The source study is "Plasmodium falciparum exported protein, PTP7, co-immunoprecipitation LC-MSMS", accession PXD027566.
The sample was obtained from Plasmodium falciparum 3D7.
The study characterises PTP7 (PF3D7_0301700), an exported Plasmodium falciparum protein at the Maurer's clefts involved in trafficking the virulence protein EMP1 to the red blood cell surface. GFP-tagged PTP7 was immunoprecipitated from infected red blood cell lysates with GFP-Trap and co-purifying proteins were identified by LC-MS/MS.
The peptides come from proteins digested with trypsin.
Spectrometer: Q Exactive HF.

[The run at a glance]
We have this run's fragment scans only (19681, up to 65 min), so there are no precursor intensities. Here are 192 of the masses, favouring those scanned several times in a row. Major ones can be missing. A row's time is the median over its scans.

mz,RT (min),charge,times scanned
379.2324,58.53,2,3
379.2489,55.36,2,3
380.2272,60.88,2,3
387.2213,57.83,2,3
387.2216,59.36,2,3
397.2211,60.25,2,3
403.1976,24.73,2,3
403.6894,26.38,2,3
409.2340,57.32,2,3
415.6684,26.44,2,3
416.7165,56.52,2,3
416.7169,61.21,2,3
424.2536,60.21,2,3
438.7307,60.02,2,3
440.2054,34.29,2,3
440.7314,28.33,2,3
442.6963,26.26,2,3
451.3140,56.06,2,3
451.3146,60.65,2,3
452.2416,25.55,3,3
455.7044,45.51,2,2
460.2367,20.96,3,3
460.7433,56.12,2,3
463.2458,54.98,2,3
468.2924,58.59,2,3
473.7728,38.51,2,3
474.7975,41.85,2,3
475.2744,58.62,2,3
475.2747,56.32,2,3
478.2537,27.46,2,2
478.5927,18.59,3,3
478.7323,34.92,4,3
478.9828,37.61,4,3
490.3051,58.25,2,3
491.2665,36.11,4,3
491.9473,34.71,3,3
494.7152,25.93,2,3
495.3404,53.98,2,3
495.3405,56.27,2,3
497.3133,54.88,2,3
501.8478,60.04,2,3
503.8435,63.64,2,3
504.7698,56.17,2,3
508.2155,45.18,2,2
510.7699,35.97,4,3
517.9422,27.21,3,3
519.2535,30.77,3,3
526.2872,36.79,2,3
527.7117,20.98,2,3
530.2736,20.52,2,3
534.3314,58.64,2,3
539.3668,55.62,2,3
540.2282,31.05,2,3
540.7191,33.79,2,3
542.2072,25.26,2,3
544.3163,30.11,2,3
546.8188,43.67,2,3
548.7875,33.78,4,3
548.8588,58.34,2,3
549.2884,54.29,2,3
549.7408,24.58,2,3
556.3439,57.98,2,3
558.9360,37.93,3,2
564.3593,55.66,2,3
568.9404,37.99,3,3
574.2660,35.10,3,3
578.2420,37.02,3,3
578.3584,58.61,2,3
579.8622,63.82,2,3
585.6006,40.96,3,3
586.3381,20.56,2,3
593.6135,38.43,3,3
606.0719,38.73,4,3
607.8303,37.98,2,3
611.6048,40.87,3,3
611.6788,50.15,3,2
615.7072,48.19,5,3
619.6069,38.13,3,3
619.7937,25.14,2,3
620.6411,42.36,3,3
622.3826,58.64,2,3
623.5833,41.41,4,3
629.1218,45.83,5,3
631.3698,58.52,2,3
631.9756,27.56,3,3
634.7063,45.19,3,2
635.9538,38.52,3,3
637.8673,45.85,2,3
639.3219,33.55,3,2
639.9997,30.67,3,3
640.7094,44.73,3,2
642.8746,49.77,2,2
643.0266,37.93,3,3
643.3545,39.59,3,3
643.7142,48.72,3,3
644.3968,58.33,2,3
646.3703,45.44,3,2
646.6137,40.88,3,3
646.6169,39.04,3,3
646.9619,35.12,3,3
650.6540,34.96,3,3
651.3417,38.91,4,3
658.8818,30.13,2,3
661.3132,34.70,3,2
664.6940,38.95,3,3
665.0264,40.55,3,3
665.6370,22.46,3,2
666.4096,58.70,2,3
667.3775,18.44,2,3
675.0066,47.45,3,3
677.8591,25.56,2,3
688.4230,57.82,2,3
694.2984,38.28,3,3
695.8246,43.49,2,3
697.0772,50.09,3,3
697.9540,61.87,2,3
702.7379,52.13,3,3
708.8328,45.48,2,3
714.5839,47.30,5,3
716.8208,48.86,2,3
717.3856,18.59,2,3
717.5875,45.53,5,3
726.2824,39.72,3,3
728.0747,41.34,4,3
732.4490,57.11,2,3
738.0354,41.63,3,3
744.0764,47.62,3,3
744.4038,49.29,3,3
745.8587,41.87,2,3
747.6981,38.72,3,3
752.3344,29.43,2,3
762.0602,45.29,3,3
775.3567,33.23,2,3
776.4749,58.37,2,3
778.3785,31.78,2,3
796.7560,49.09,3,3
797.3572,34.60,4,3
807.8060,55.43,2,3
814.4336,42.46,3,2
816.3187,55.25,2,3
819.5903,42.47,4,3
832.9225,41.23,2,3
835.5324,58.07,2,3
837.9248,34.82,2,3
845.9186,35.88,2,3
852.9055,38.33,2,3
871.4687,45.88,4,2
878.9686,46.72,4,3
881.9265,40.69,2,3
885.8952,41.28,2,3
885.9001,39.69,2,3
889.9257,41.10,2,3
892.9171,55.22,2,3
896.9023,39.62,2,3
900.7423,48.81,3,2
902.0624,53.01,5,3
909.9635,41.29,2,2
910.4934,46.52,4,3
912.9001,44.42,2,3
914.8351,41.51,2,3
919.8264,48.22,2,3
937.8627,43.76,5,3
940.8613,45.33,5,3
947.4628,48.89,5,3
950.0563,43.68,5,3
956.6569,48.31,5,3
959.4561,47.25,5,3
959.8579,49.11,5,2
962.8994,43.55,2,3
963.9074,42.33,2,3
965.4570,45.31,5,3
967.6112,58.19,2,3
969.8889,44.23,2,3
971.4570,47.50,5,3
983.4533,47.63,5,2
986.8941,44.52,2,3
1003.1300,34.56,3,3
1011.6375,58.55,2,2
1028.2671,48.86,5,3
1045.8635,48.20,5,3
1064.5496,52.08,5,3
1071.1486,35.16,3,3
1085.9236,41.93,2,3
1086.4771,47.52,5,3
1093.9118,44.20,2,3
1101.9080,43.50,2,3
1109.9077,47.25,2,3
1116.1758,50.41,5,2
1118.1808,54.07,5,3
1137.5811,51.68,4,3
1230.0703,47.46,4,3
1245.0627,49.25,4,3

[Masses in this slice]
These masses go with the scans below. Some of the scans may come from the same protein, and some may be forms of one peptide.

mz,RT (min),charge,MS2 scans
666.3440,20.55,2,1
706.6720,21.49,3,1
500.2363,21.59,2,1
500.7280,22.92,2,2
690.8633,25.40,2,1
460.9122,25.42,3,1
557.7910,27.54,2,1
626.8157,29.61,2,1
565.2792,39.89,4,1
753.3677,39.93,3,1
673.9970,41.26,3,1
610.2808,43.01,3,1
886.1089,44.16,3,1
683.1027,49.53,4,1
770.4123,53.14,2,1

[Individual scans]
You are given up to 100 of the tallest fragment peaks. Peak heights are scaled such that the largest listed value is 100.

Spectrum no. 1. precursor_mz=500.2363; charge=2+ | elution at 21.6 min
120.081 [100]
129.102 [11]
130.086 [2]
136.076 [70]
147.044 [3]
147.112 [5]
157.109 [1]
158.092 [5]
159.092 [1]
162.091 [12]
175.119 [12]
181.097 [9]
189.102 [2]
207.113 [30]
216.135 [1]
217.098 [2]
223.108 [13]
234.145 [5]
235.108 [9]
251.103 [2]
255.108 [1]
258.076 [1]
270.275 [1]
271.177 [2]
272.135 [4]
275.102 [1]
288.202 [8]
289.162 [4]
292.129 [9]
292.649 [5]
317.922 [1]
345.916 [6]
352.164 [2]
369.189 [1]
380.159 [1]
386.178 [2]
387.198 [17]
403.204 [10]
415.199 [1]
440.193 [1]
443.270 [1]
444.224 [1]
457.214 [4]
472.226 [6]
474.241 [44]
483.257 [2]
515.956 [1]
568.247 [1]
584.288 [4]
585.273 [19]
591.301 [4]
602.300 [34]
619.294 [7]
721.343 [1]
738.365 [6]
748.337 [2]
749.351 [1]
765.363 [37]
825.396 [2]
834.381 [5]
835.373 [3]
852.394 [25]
Top candidate: FSYQANNR
Conf.: very high
From: FoP domain-containing protein, putative (PF3D7_0519700, C0H4F1)
Fragment annotation: F immonium at 120.081, Y immonium at 136.076, y1-H2O at 157.109, y1-NH3 at 158.092, y1 at 175.119, a2 at 207.113, b2-H2O at 217.098, int SY-CO at 223.108, b2 at 235.108, int SY at 251.103, y2-NH3 at 272.135, y2 at 289.162, int YQ at 292.129, b3-H2O at 380.159, y3-NH3 at 386.178, y3 at 403.204, y4-NH3 at 457.214, y4 at 474.241, y5-NH3 at 585.273, y5 at 602.300, y6-NH3 at 748.337, y6 at 765.363, y7-H2O at 834.381, y7-NH3 at 835.373, y7 at 852.394

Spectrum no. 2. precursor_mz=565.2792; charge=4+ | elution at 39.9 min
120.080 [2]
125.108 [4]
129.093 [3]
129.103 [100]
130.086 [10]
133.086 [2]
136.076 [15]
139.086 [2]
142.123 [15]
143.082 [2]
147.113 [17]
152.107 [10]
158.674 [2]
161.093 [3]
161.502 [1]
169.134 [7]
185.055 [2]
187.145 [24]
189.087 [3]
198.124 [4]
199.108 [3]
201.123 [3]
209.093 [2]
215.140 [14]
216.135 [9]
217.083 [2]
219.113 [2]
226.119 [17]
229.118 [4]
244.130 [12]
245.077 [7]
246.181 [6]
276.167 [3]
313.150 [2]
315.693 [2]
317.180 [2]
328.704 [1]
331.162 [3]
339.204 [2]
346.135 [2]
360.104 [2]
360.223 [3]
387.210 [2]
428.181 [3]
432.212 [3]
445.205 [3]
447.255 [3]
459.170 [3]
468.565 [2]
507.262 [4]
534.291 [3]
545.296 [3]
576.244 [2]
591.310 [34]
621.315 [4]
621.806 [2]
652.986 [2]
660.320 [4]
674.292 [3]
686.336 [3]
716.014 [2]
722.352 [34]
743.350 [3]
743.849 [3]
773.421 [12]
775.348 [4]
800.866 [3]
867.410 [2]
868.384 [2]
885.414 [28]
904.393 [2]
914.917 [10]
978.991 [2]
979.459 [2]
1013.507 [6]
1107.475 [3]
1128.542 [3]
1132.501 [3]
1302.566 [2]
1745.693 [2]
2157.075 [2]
Top candidate: LTSKDLDDELDKYMGSSNVK
Conf.: very high
From: FoP domain-containing protein, putative (PF3D7_0519700, C0H4F1)
Fragment annotation: y1-H2O at 129.103, y1-NH3 at 130.086, Y immonium at 136.076, y1 at 147.113, int TS-CO at 161.093, a2 at 187.145, int TS at 189.087, int SK-H2O at 198.124, int DL-CO at 201.123, b2 at 215.140, int SK at 216.135, int DE-CO at 217.083, int DL at 229.118, int KD at 244.130, int DE at 245.077, y2 at 246.181, int SKD-H2O at 313.150, int TSK at 317.180, int SKD at 331.162, int GSSN at 346.135, int DDE at 360.104, y3 at 360.223, b7 2+ at 387.210, int TSKD at 432.212, y4 at 447.255, int DLDD at 459.170, y9 2+ at 507.262, y5 at 534.291, b5 at 545.296, y6 at 591.310, y11 2+ at 621.315, y17 3+ at 652.986, y7 at 722.352, y13 2+ at 743.350, y13 2+ isotope at 743.849, y14 2+ at 800.866, y8-H2O at 867.410, y8-NH3 at 868.384, y8 at 885.414, y16 2+ at 914.917, y9 at 1013.507, y10 at 1128.542

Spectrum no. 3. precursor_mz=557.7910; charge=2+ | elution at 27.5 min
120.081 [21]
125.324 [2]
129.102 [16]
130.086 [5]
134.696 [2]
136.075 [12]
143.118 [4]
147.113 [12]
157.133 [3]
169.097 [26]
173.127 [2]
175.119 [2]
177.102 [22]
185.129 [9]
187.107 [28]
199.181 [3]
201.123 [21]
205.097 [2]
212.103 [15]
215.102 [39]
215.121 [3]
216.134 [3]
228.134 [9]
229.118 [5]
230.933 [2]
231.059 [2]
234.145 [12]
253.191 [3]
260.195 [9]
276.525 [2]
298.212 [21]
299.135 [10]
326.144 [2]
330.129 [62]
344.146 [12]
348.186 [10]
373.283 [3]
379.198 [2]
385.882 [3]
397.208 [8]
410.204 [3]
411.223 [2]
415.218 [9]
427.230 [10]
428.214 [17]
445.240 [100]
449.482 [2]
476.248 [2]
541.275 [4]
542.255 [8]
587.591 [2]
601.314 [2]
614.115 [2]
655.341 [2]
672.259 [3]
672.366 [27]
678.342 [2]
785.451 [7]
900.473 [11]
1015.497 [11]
Top candidate: VDDIINPNSK
Conf.: very high
From: Heat shock protein 40, type II (PF3D7_0501100.1, Q8I489)
Fragment annotation: y1-H2O at 129.102, y1-NH3 at 130.086, y1 at 147.113, a2 at 187.107, int DI-CO at 201.123, int NP at 212.103, b2 at 215.102, y2-H2O at 216.134, int IN at 228.134, int DI at 229.118, int DD at 231.059, y2 at 234.145, int PNS at 299.135, int NPN at 326.144, b3 at 330.129, int DDI at 344.146, y3 at 348.186, y4-H2O at 427.230, y4-NH3 at 428.214, y4 at 445.240, y5-H2O at 541.275, y5-NH3 at 542.255, y6-NH3 at 655.341, y6 at 672.366, y7 at 785.451, y8 at 900.473, y9 at 1015.497

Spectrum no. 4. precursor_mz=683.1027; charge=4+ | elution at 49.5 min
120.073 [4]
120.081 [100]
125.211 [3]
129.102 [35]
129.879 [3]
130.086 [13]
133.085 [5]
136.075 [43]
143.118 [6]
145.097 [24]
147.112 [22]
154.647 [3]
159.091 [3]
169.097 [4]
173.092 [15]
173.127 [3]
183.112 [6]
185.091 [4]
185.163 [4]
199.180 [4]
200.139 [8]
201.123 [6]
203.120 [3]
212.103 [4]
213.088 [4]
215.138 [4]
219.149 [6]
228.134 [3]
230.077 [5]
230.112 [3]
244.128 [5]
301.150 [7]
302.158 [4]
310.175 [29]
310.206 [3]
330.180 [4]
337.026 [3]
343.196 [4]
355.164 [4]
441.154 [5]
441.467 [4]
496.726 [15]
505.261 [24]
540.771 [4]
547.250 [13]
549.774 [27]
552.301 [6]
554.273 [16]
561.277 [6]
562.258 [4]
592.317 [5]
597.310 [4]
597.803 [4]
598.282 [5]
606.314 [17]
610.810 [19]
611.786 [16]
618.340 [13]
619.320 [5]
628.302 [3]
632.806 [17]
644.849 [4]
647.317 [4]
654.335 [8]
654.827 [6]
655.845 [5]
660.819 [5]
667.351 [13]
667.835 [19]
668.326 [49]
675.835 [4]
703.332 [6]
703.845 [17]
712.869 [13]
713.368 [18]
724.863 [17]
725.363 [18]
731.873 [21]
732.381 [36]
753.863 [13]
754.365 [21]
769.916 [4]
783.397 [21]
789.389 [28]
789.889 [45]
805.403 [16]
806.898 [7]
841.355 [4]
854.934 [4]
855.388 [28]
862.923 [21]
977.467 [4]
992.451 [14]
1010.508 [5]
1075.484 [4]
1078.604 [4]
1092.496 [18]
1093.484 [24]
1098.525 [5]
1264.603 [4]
Top candidate: KKNPDAEISDLVNLVDNMNITQEK via the M+1 peak
Conf.: very high
From: Pfmc-2TM Maurer's cleft two transmembrane protein (PF3D7_0101300, B9ZSH7)
Fragment annotation: b2 2+ at 129.102, y1-NH3 at 130.086, y1 at 147.112, y4-H2O 2+ at 244.128, int ITQ at 343.196, y4 at 505.261, b10-H2O 2+ at 540.771, b10 2+ at 549.774, b11-H2O 2+ at 597.310, b11-NH3 2+ at 597.803, b11 2+ at 606.314, y5 at 618.340, b12 2+ at 655.845, b13 2+ at 712.869, b13 2+ isotope at 713.368, y6 at 732.381, b7 at 783.397, y8 at 977.467, y9 at 1092.496, b10 at 1098.525

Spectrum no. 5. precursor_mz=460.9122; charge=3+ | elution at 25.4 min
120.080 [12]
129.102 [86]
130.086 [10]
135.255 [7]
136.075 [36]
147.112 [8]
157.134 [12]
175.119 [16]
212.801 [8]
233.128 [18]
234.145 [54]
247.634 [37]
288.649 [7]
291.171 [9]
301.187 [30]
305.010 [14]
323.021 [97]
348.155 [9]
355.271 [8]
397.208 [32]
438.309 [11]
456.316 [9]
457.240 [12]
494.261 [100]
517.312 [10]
Top candidate: KIITNEGMPYSK
Conf.: very high
From: Heat shock protein 40, type II (PF3D7_0501100.1, Q8I489)
Fragment annotation: y1-H2O at 129.102, y1-NH3 at 130.086, Y immonium at 136.075, y1 at 147.112, y2 at 234.145, y4 2+ at 247.634, int PYS at 348.155, b3 at 355.271, y3 at 397.208, b4-H2O at 438.309, b4 at 456.316, y4 at 494.261

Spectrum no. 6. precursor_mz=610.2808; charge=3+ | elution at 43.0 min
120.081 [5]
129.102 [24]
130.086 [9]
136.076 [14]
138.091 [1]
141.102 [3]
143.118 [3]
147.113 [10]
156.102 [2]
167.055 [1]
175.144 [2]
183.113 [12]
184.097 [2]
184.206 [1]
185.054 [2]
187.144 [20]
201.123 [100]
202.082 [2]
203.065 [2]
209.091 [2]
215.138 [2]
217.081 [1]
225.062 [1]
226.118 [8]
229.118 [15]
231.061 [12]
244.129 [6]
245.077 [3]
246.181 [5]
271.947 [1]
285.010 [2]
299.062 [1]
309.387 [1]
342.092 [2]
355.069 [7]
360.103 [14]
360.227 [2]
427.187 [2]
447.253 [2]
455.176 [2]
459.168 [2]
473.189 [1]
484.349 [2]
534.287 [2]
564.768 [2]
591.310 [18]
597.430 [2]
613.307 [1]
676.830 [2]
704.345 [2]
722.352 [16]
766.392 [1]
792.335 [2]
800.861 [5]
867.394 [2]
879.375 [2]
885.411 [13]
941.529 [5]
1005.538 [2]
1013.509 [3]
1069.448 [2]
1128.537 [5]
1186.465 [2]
Against scan 2, the neutral mass is about 429.27 Da lighter. Recurring here: that scan's y4, y5, y6, y7, y8, y9, y10 and y14 2+.
Top candidate: DLDDELDKYMGSSNVK
Conf.: very high
From: FoP domain-containing protein, putative (PF3D7_0519700, C0H4F1)
Fragment annotation: y1-H2O at 129.102, y1-NH3 at 130.086, Y immonium at 136.076, y1 at 147.113, a2 at 201.123, int SN at 202.082, int DD-CO at 203.065, int DE-CO at 217.081, b2 at 229.118, int DD at 231.061, int DK at 244.129, int DE at 245.077, y2 at 246.181, int DDE-H2O at 342.092, int DDE at 360.103, y3 at 360.227, y4 at 447.253, b4 at 459.168, int LDDE at 473.189, y5 at 534.287, y10 2+ at 564.768, y6 at 591.310, y12-H2O 2+ at 676.830, y7-H2O at 704.345, y7 at 722.352, b14 2+ at 792.335, y14 2+ at 800.861, y8-H2O at 867.394, y8 at 885.411, y9 at 1013.509, y10 at 1128.537

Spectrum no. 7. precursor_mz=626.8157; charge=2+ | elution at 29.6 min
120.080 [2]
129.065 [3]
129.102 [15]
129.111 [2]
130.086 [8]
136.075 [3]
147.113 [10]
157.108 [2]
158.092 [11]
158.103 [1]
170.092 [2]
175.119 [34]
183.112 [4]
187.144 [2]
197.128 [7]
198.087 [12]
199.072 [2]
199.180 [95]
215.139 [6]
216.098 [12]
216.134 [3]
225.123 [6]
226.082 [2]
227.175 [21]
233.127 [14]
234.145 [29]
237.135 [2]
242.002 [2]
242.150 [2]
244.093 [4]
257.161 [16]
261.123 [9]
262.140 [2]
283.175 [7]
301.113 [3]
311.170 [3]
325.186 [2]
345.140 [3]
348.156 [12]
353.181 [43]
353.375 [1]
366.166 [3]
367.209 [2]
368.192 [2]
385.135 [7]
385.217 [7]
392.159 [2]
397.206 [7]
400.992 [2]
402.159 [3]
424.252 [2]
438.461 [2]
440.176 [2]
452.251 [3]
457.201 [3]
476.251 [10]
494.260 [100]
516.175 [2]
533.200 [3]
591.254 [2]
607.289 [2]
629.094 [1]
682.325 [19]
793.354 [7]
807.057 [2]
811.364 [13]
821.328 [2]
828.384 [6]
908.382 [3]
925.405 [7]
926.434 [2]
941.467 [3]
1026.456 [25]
Against scan 5, the neutral mass is about 128.10 Da lighter. The peaks in common include that scan's y1, y2, y3 and y4. Shifted by that mass: that scan's b3 to 227.175 (b2 here).
Top candidate: IITNEGMPYSK
Conf.: very high
From: Heat shock protein 40, type II (PF3D7_0501100.1, Q8I489)
Fragment annotation: y1-H2O at 129.102, y1-NH3 at 130.086, Y immonium at 136.075, y1 at 147.113, int IT-CO at 187.144, int IT-H2O at 197.128, int TN-H2O at 198.087, a2 at 199.180, int IT at 215.139, int TN at 216.098, y2-H2O at 216.134, int NE-H2O at 226.082, b2 at 227.175, int PY-CO at 233.127, y2 at 234.145, int NE at 244.093, int PY at 261.123, int NEG at 301.113, int TNE at 345.140, int PYS at 348.156, y3 at 397.206, int TNEG at 402.159, b4-H2O at 424.252, y4-H2O at 476.251, y4 at 494.260, y5-H2O at 607.289, y6 at 682.325, y7-H2O at 793.354, y7 at 811.364, y8-NH3 at 908.382, y8 at 925.405, y9 at 1026.456

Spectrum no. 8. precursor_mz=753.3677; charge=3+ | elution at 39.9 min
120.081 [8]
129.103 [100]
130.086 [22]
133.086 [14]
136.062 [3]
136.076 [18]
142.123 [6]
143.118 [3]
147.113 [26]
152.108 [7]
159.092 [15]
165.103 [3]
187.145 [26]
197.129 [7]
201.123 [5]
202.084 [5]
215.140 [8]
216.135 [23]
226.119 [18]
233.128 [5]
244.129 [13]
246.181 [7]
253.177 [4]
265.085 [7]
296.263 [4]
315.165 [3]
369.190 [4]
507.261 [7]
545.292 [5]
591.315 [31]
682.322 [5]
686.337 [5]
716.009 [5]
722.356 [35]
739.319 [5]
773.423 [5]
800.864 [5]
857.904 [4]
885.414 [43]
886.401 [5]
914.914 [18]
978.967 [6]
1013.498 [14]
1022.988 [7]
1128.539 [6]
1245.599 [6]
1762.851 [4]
The same neutral mass as scan 2, at another charge and at about the same time. Shared peaks include scan 2's y6, y7, y8, y9, y9 2+, y10, y14 2+ and y16 2+.
Top candidate: LTSKDLDDELDKYMGSSNVK
Conf.: very high
From: FoP domain-containing protein, putative (PF3D7_0519700, C0H4F1)
Fragment annotation: y1-H2O at 129.103, y1-NH3 at 130.086, Y immonium at 136.076, y1 at 147.113, a2 at 187.145, b2-H2O at 197.129, int SN at 202.084, b2 at 215.140, int SK at 216.135, int KD at 244.129, y2 at 246.181, y9 2+ at 507.261, b5 at 545.292, y6 at 591.315, y7 at 722.356, y14 2+ at 800.864, y8 at 885.414, y16 2+ at 914.914, y17 2+ at 978.967, y9 at 1013.498, y10 at 1128.539, b11 at 1245.599

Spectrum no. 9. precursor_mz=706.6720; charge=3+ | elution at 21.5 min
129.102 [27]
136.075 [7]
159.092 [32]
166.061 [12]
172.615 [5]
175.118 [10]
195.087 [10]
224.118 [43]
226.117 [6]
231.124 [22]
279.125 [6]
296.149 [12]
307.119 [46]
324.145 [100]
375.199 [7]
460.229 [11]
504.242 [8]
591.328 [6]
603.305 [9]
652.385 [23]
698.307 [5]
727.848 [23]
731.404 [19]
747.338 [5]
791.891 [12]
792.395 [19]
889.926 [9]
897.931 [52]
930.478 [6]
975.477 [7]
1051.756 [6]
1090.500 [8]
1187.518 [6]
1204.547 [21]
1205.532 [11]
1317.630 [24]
Top candidate: WHPDKHLNDEDKVEAER
Conf.: very high
From: Heat shock protein 40, type II (PF3D7_0501100.1, Q8I489)
Fragment annotation: W immonium at 159.092, y1 at 175.118, a2 at 296.149, b2 at 324.145, y3 at 375.199, y4 at 504.242, int PDKHL at 591.328, y5 at 603.305, y12 2+ at 727.848, y6 at 731.404, y13 2+ at 791.891, y13 2+ isotope at 792.395, y15 2+ at 897.931, y8 at 975.477, y9 at 1090.500, y10-NH3 at 1187.518, y10 at 1204.547, y11 at 1317.630

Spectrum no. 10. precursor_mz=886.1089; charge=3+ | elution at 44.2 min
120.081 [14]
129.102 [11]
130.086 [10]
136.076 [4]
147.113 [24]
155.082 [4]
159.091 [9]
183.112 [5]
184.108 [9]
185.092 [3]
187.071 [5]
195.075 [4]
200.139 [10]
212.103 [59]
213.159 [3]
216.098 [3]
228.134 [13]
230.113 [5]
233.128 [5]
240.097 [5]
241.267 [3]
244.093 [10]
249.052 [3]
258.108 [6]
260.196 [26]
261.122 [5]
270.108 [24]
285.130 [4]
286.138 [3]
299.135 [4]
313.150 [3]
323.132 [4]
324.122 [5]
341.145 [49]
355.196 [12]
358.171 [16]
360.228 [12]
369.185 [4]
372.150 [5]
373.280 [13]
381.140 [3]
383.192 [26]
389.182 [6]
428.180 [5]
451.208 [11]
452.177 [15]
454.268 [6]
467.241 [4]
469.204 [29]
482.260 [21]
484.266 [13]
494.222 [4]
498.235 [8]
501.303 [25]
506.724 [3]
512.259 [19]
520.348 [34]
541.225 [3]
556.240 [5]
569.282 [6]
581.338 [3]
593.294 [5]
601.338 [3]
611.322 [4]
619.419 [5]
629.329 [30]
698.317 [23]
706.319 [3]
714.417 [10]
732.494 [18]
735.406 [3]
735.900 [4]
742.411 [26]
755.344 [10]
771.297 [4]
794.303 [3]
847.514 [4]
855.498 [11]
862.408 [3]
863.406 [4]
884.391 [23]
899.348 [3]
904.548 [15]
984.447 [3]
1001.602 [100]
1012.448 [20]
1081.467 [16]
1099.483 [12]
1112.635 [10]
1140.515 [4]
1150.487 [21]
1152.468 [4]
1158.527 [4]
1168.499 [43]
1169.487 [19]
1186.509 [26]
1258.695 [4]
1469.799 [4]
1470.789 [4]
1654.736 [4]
Top candidate: INFHGEGEQSSPNEQPGDLVFIIK via the M+1 peak
Conf.: very high
From: Heat shock protein 40, type II (PF3D7_0501100.1, Q8I489)
Fragment annotation: F immonium at 120.081, y1-H2O at 129.102, y1-NH3 at 130.086, y1 at 147.113, int PG at 155.082, int PN-CO at 184.108, int SP at 185.092, int GE at 187.071, a2 at 200.139, int PN at 212.103, int LV at 213.159, int QS at 216.098, b2 at 228.134, int EQ-CO at 230.113, int EQ-H2O at 240.097, int NE at 244.093, int EQ at 258.108, y2 at 260.196, int PGD at 270.108, int GDL at 286.138, int SPN at 299.135, int PNE-H2O at 323.132, int PNE at 341.145, b3-NH3 at 358.171, int LVF at 360.228, int NEQ at 372.150, y3 at 373.280, int PGDL at 383.192, int SPNE at 428.180, int PNEQ at 469.204, int PGDLV at 482.260, a4 at 484.266, y9 2+ at 501.303, b9 2+ at 506.724, b4 at 512.259, y4 at 520.348, b5 at 569.282, y5 at 619.419, int PGDLVF at 629.329, b6 at 698.317, y6 at 732.494, y13 2+ at 735.406, b7 at 755.344, b8 at 884.391, y8 at 904.548, a9 at 984.447, y9 at 1001.602, b9 at 1012.448, b10-H2O at 1081.467, b10 at 1099.483, y10-NH3 at 1112.635, b11-H2O at 1168.499, b11-NH3 at 1169.487, b11 at 1186.509, y11 at 1258.695, y13 at 1469.799

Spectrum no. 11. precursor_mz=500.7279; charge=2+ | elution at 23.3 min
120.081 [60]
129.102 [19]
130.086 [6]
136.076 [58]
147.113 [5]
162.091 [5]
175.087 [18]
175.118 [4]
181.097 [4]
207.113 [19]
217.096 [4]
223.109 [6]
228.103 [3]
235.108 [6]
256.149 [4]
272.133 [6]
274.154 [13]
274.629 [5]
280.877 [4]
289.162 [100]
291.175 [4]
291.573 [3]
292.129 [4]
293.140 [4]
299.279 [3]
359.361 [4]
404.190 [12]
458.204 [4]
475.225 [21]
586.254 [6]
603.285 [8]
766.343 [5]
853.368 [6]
Against scan 1, this peptide measures about 0.98 Da heavier. Shared peaks include scan 1's b2, y1 and y2. Moved by the same mass: scan 1's y3 to 404.190, y4 to 475.225, y5 to 603.285, y6 to 766.343, y7 to 853.368.
Top candidate: FSYQAN[+0.9840]NR
Conf.: very high
From: FoP domain-containing protein, putative (PF3D7_0519700, C0H4F1)
Fragment annotation: F immonium at 120.081, Y immonium at 136.076, y1 at 175.118, a2 at 207.113, b2-H2O at 217.096, b2 at 235.108, y2-NH3 at 272.133, y2 at 289.162, int YQ at 292.129, y3 at 404.190, y4-NH3 at 458.204, y4 at 475.225, y5-NH3 at 586.254, y5 at 603.285, y6 at 766.343, y7 at 853.368

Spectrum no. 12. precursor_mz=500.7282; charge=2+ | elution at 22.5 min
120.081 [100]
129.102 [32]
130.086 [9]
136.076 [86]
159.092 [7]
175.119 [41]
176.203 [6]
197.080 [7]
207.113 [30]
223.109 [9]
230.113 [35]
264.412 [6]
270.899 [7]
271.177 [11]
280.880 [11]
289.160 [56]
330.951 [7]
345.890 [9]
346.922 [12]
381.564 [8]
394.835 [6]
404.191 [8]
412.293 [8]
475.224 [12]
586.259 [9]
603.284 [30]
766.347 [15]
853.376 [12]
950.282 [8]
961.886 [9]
The same precursor as scan 11. Shared peaks include scan 11's y1, y2, y3, y4, y5, y6 and y7.
Top candidate: FSYQAN[+0.9840]NR
Conf.: high
Other contenders: FSYQANN[+0.9840]R (very low)
Same sequence; the site is what is uncertain.
From: FoP domain-containing protein, putative (PF3D7_0519700, C0H4F1)
Fragment annotation (best match): F immonium at 120.081, Y immonium at 136.076, y1 at 175.119, a2 at 207.113, y2 at 289.160, y3 at 404.191, y4 at 475.224, y5-NH3 at 586.259, y5 at 603.284, y6 at 766.347, y7 at 853.376

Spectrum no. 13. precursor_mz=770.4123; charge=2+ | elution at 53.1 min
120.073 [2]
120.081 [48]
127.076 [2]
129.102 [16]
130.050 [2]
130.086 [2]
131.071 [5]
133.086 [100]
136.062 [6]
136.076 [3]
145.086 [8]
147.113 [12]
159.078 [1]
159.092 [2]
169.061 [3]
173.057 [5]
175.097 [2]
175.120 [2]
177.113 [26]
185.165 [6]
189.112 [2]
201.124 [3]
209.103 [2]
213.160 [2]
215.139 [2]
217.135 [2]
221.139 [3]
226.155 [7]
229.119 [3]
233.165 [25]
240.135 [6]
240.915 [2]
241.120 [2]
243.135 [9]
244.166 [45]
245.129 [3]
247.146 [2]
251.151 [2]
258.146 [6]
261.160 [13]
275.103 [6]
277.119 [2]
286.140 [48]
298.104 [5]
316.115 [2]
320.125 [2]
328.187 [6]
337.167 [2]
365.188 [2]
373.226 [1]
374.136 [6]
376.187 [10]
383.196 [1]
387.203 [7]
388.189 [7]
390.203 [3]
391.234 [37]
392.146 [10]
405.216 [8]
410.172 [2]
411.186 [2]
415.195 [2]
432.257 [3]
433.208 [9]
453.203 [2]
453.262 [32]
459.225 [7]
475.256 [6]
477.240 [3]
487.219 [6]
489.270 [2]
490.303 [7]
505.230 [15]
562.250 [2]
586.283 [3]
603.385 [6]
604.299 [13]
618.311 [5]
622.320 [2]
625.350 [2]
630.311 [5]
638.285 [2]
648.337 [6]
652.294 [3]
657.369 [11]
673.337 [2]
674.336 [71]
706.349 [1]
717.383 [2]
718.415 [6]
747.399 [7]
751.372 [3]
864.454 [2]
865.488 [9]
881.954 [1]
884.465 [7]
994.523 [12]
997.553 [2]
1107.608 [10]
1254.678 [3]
Top candidate: GDLFIEFDIVFPK
Conf.: very high
From: Heat shock protein 40, type II (PF3D7_0501100.1, Q8I489)
Fragment annotation: F immonium at 120.081, y1-H2O at 129.102, y1-NH3 at 130.086, y1 at 147.113, b2 at 173.057, y2-H2O at 226.155, y2 at 244.166, a3 at 258.146, b3 at 286.140, int DIV at 328.187, y3-H2O at 373.226, int EFD-H2O at 374.136, int DLF at 376.187, int FIE at 390.203, y3 at 391.234, int EFD at 392.146, a4 at 405.216, b4-H2O at 415.195, b4 at 433.208, int FDIV at 475.256, int DLFI at 489.270, y4 at 490.303, int IEFD at 505.230, y5 at 603.385, y6 at 718.415, y7 at 865.488, y8 at 994.523, y9 at 1107.608, y10 at 1254.678

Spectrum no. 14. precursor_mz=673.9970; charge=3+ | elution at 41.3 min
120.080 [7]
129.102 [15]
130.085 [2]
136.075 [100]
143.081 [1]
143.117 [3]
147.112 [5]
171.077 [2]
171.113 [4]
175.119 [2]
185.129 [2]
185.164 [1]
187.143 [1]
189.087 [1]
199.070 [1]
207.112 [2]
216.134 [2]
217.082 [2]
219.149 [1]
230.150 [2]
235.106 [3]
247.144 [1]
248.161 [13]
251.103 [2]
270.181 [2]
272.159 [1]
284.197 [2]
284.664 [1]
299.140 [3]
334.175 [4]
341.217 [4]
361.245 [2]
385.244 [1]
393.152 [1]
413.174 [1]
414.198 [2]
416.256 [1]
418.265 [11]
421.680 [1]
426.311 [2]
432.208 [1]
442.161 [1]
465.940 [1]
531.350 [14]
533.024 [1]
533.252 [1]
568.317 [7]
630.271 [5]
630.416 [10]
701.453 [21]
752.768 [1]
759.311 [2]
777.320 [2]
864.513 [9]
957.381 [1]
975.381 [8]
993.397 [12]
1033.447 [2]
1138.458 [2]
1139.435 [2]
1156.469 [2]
Top candidate: ESSKTDETDYYAVLGLTK
Conf.: very high
From: Heat shock protein 40, type II (PF3D7_0501100.1, Q8I489)
Fragment annotation: y1-H2O at 129.102, y1-NH3 at 130.085, Y immonium at 136.075, int AV-CO at 143.117, y1 at 147.112, int AV at 171.113, a2 at 189.087, b2-H2O at 199.070, int YA-CO at 207.112, int SK at 216.134, b2 at 217.082, y2-H2O at 230.150, int YA at 235.106, y2 at 248.161, int VLG at 270.181, int GLT at 272.159, int AVL at 284.197, int YAV at 334.175, int AVLG at 341.217, y3 at 361.245, int LGLT at 385.244, b4-H2O at 414.198, y4 at 418.265, b4 at 432.208, int DYY at 442.161, y5 at 531.350, b5 at 533.252, b6-H2O at 630.271, y6 at 630.416, y7 at 701.453, b7-H2O at 759.311, b7 at 777.320, y8 at 864.513, b9-H2O at 975.381, b9 at 993.397, b10-H2O at 1138.458, b10-NH3 at 1139.435, b10 at 1156.469

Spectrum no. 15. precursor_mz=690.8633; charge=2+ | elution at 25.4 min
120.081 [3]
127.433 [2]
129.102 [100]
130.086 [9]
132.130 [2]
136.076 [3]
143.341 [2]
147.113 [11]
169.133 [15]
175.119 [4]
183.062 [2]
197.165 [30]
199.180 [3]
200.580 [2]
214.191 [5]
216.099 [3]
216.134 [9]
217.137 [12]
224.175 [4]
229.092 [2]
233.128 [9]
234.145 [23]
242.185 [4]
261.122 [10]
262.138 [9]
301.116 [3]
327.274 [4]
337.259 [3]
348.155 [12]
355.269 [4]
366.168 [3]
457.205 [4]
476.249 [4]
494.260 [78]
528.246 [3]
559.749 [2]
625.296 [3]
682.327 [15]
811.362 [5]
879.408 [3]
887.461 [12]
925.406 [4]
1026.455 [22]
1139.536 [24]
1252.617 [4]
The same neutral mass as scan 5, in a different charge state and at about the same time. Shared peaks include that scan's b3, y1, y2 and y4.
Top candidate: KIITNEGMPYSK
Conf.: very high
From: Heat shock protein 40, type II (PF3D7_0501100.1, Q8I489)
Fragment annotation: y1-H2O at 129.102, y1-NH3 at 130.086, Y immonium at 136.076, y1 at 147.113, a2 at 214.191, int TN at 216.099, y2-H2O at 216.134, b2-H2O at 224.175, int PY-CO at 233.128, y2 at 234.145, b2 at 242.185, int PY at 261.122, int NEG at 301.116, a3 at 327.274, b3-H2O at 337.259, int PYS at 348.155, b3 at 355.269, y4-H2O at 476.249, y4 at 494.260, y5 at 625.296, y6 at 682.327, y7 at 811.362, b8 at 887.461, y8 at 925.406, y9 at 1026.455, y10 at 1139.536, y11 at 1252.617

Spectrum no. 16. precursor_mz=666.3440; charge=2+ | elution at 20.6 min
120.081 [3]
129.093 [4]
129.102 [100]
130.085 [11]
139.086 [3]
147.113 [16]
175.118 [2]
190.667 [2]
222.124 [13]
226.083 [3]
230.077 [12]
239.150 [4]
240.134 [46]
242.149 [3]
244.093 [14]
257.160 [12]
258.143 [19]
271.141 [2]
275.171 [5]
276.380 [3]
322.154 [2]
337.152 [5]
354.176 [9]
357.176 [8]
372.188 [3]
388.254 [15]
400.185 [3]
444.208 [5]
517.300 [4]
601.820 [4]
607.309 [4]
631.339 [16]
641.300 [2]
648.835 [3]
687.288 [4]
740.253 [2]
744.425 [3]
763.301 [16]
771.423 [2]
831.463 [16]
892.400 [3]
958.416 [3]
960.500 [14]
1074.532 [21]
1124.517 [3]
Top candidate: EKNESINELQK
Conf.: very high
From: Pfmc-2TM Maurer's cleft two transmembrane protein (PF3D7_0101300, B9ZSH7)
Fragment annotation: y1-H2O at 129.102, y1-NH3 at 130.085, y1 at 147.113, int NE-H2O at 226.083, b2-H2O at 240.134, int LQ at 242.149, int NE at 244.093, y2-H2O at 257.160, b2 at 258.143, y2 at 275.171, b3-H2O at 354.176, int INE at 357.176, b3 at 372.188, y3 at 388.254, int NESI at 444.208, y4 at 517.300, y10 2+ at 601.820, y5 at 631.339, y6 at 744.425, y7 at 831.463, y8 at 960.500, y9 at 1074.532

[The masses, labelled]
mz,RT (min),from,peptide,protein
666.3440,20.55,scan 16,EKNESINELQK,Pfmc-2TM Maurer's cleft two transmembrane protein (B9ZSH7)
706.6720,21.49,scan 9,WHPDKHLNDEDKVEAER,"Heat shock protein 40, type II (Q8I489)"
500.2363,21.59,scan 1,FSYQANNR,"FoP domain-containing protein, putative (C0H4F1)"
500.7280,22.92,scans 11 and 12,FSYQAN[+0.9840]NR,"FoP domain-containing protein, putative (C0H4F1)"
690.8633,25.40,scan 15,KIITNEGMPYSK,"Heat shock protein 40, type II (Q8I489)"
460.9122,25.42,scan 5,KIITNEGMPYSK,"Heat shock protein 40, type II (Q8I489)"
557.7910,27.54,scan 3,VDDIINPNSK,"Heat shock protein 40, type II (Q8I489)"
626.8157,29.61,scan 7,IITNEGMPYSK,"Heat shock protein 40, type II (Q8I489)"
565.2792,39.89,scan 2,LTSKDLDDELDKYMGSSNVK,"FoP domain-containing protein, putative (C0H4F1)"
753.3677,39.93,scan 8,LTSKDLDDELDKYMGSSNVK,"FoP domain-containing protein, putative (C0H4F1)"
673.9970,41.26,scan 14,ESSKTDETDYYAVLGLTK,"Heat shock protein 40, type II (Q8I489)"
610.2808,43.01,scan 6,DLDDELDKYMGSSNVK,"FoP domain-containing protein, putative (C0H4F1)"
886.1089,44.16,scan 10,INFHGEGEQSSPNEQPGDLVFIIK via the M+1 peak,"Heat shock protein 40, type II (Q8I489)"
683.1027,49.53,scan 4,KKNPDAEISDLVNLVDNMNITQEK via the M+1 peak,Pfmc-2TM Maurer's cleft two transmembrane protein (B9ZSH7)
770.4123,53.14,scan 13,GDLFIEFDIVFPK,"Heat shock protein 40, type II (Q8I489)"

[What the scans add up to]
- Scans 1, 2, 6, 8, 11 and 12: 3 peptides of FoP domain-containing protein, putative (PF3D7_0519700, C0H4F1). These scans cover residues 28-35 and 143-162 of its 192 residues.
- Scans 3, 5, 7, 9, 10, 13, 14 and 15: 7 peptides of Heat shock protein 40, type II (PF3D7_0501100.1, Q8I489). These scans cover residues 72-89, 107-123, 277-300, 345-366 and 372-384 of its 402 residues.
- Scans 4 and 16: 2 peptides of Pfmc-2TM Maurer's cleft two transmembrane protein (PF3D7_0101300, B9ZSH7). These scans cover residues 74-97 and 116-126 of its 235 residues.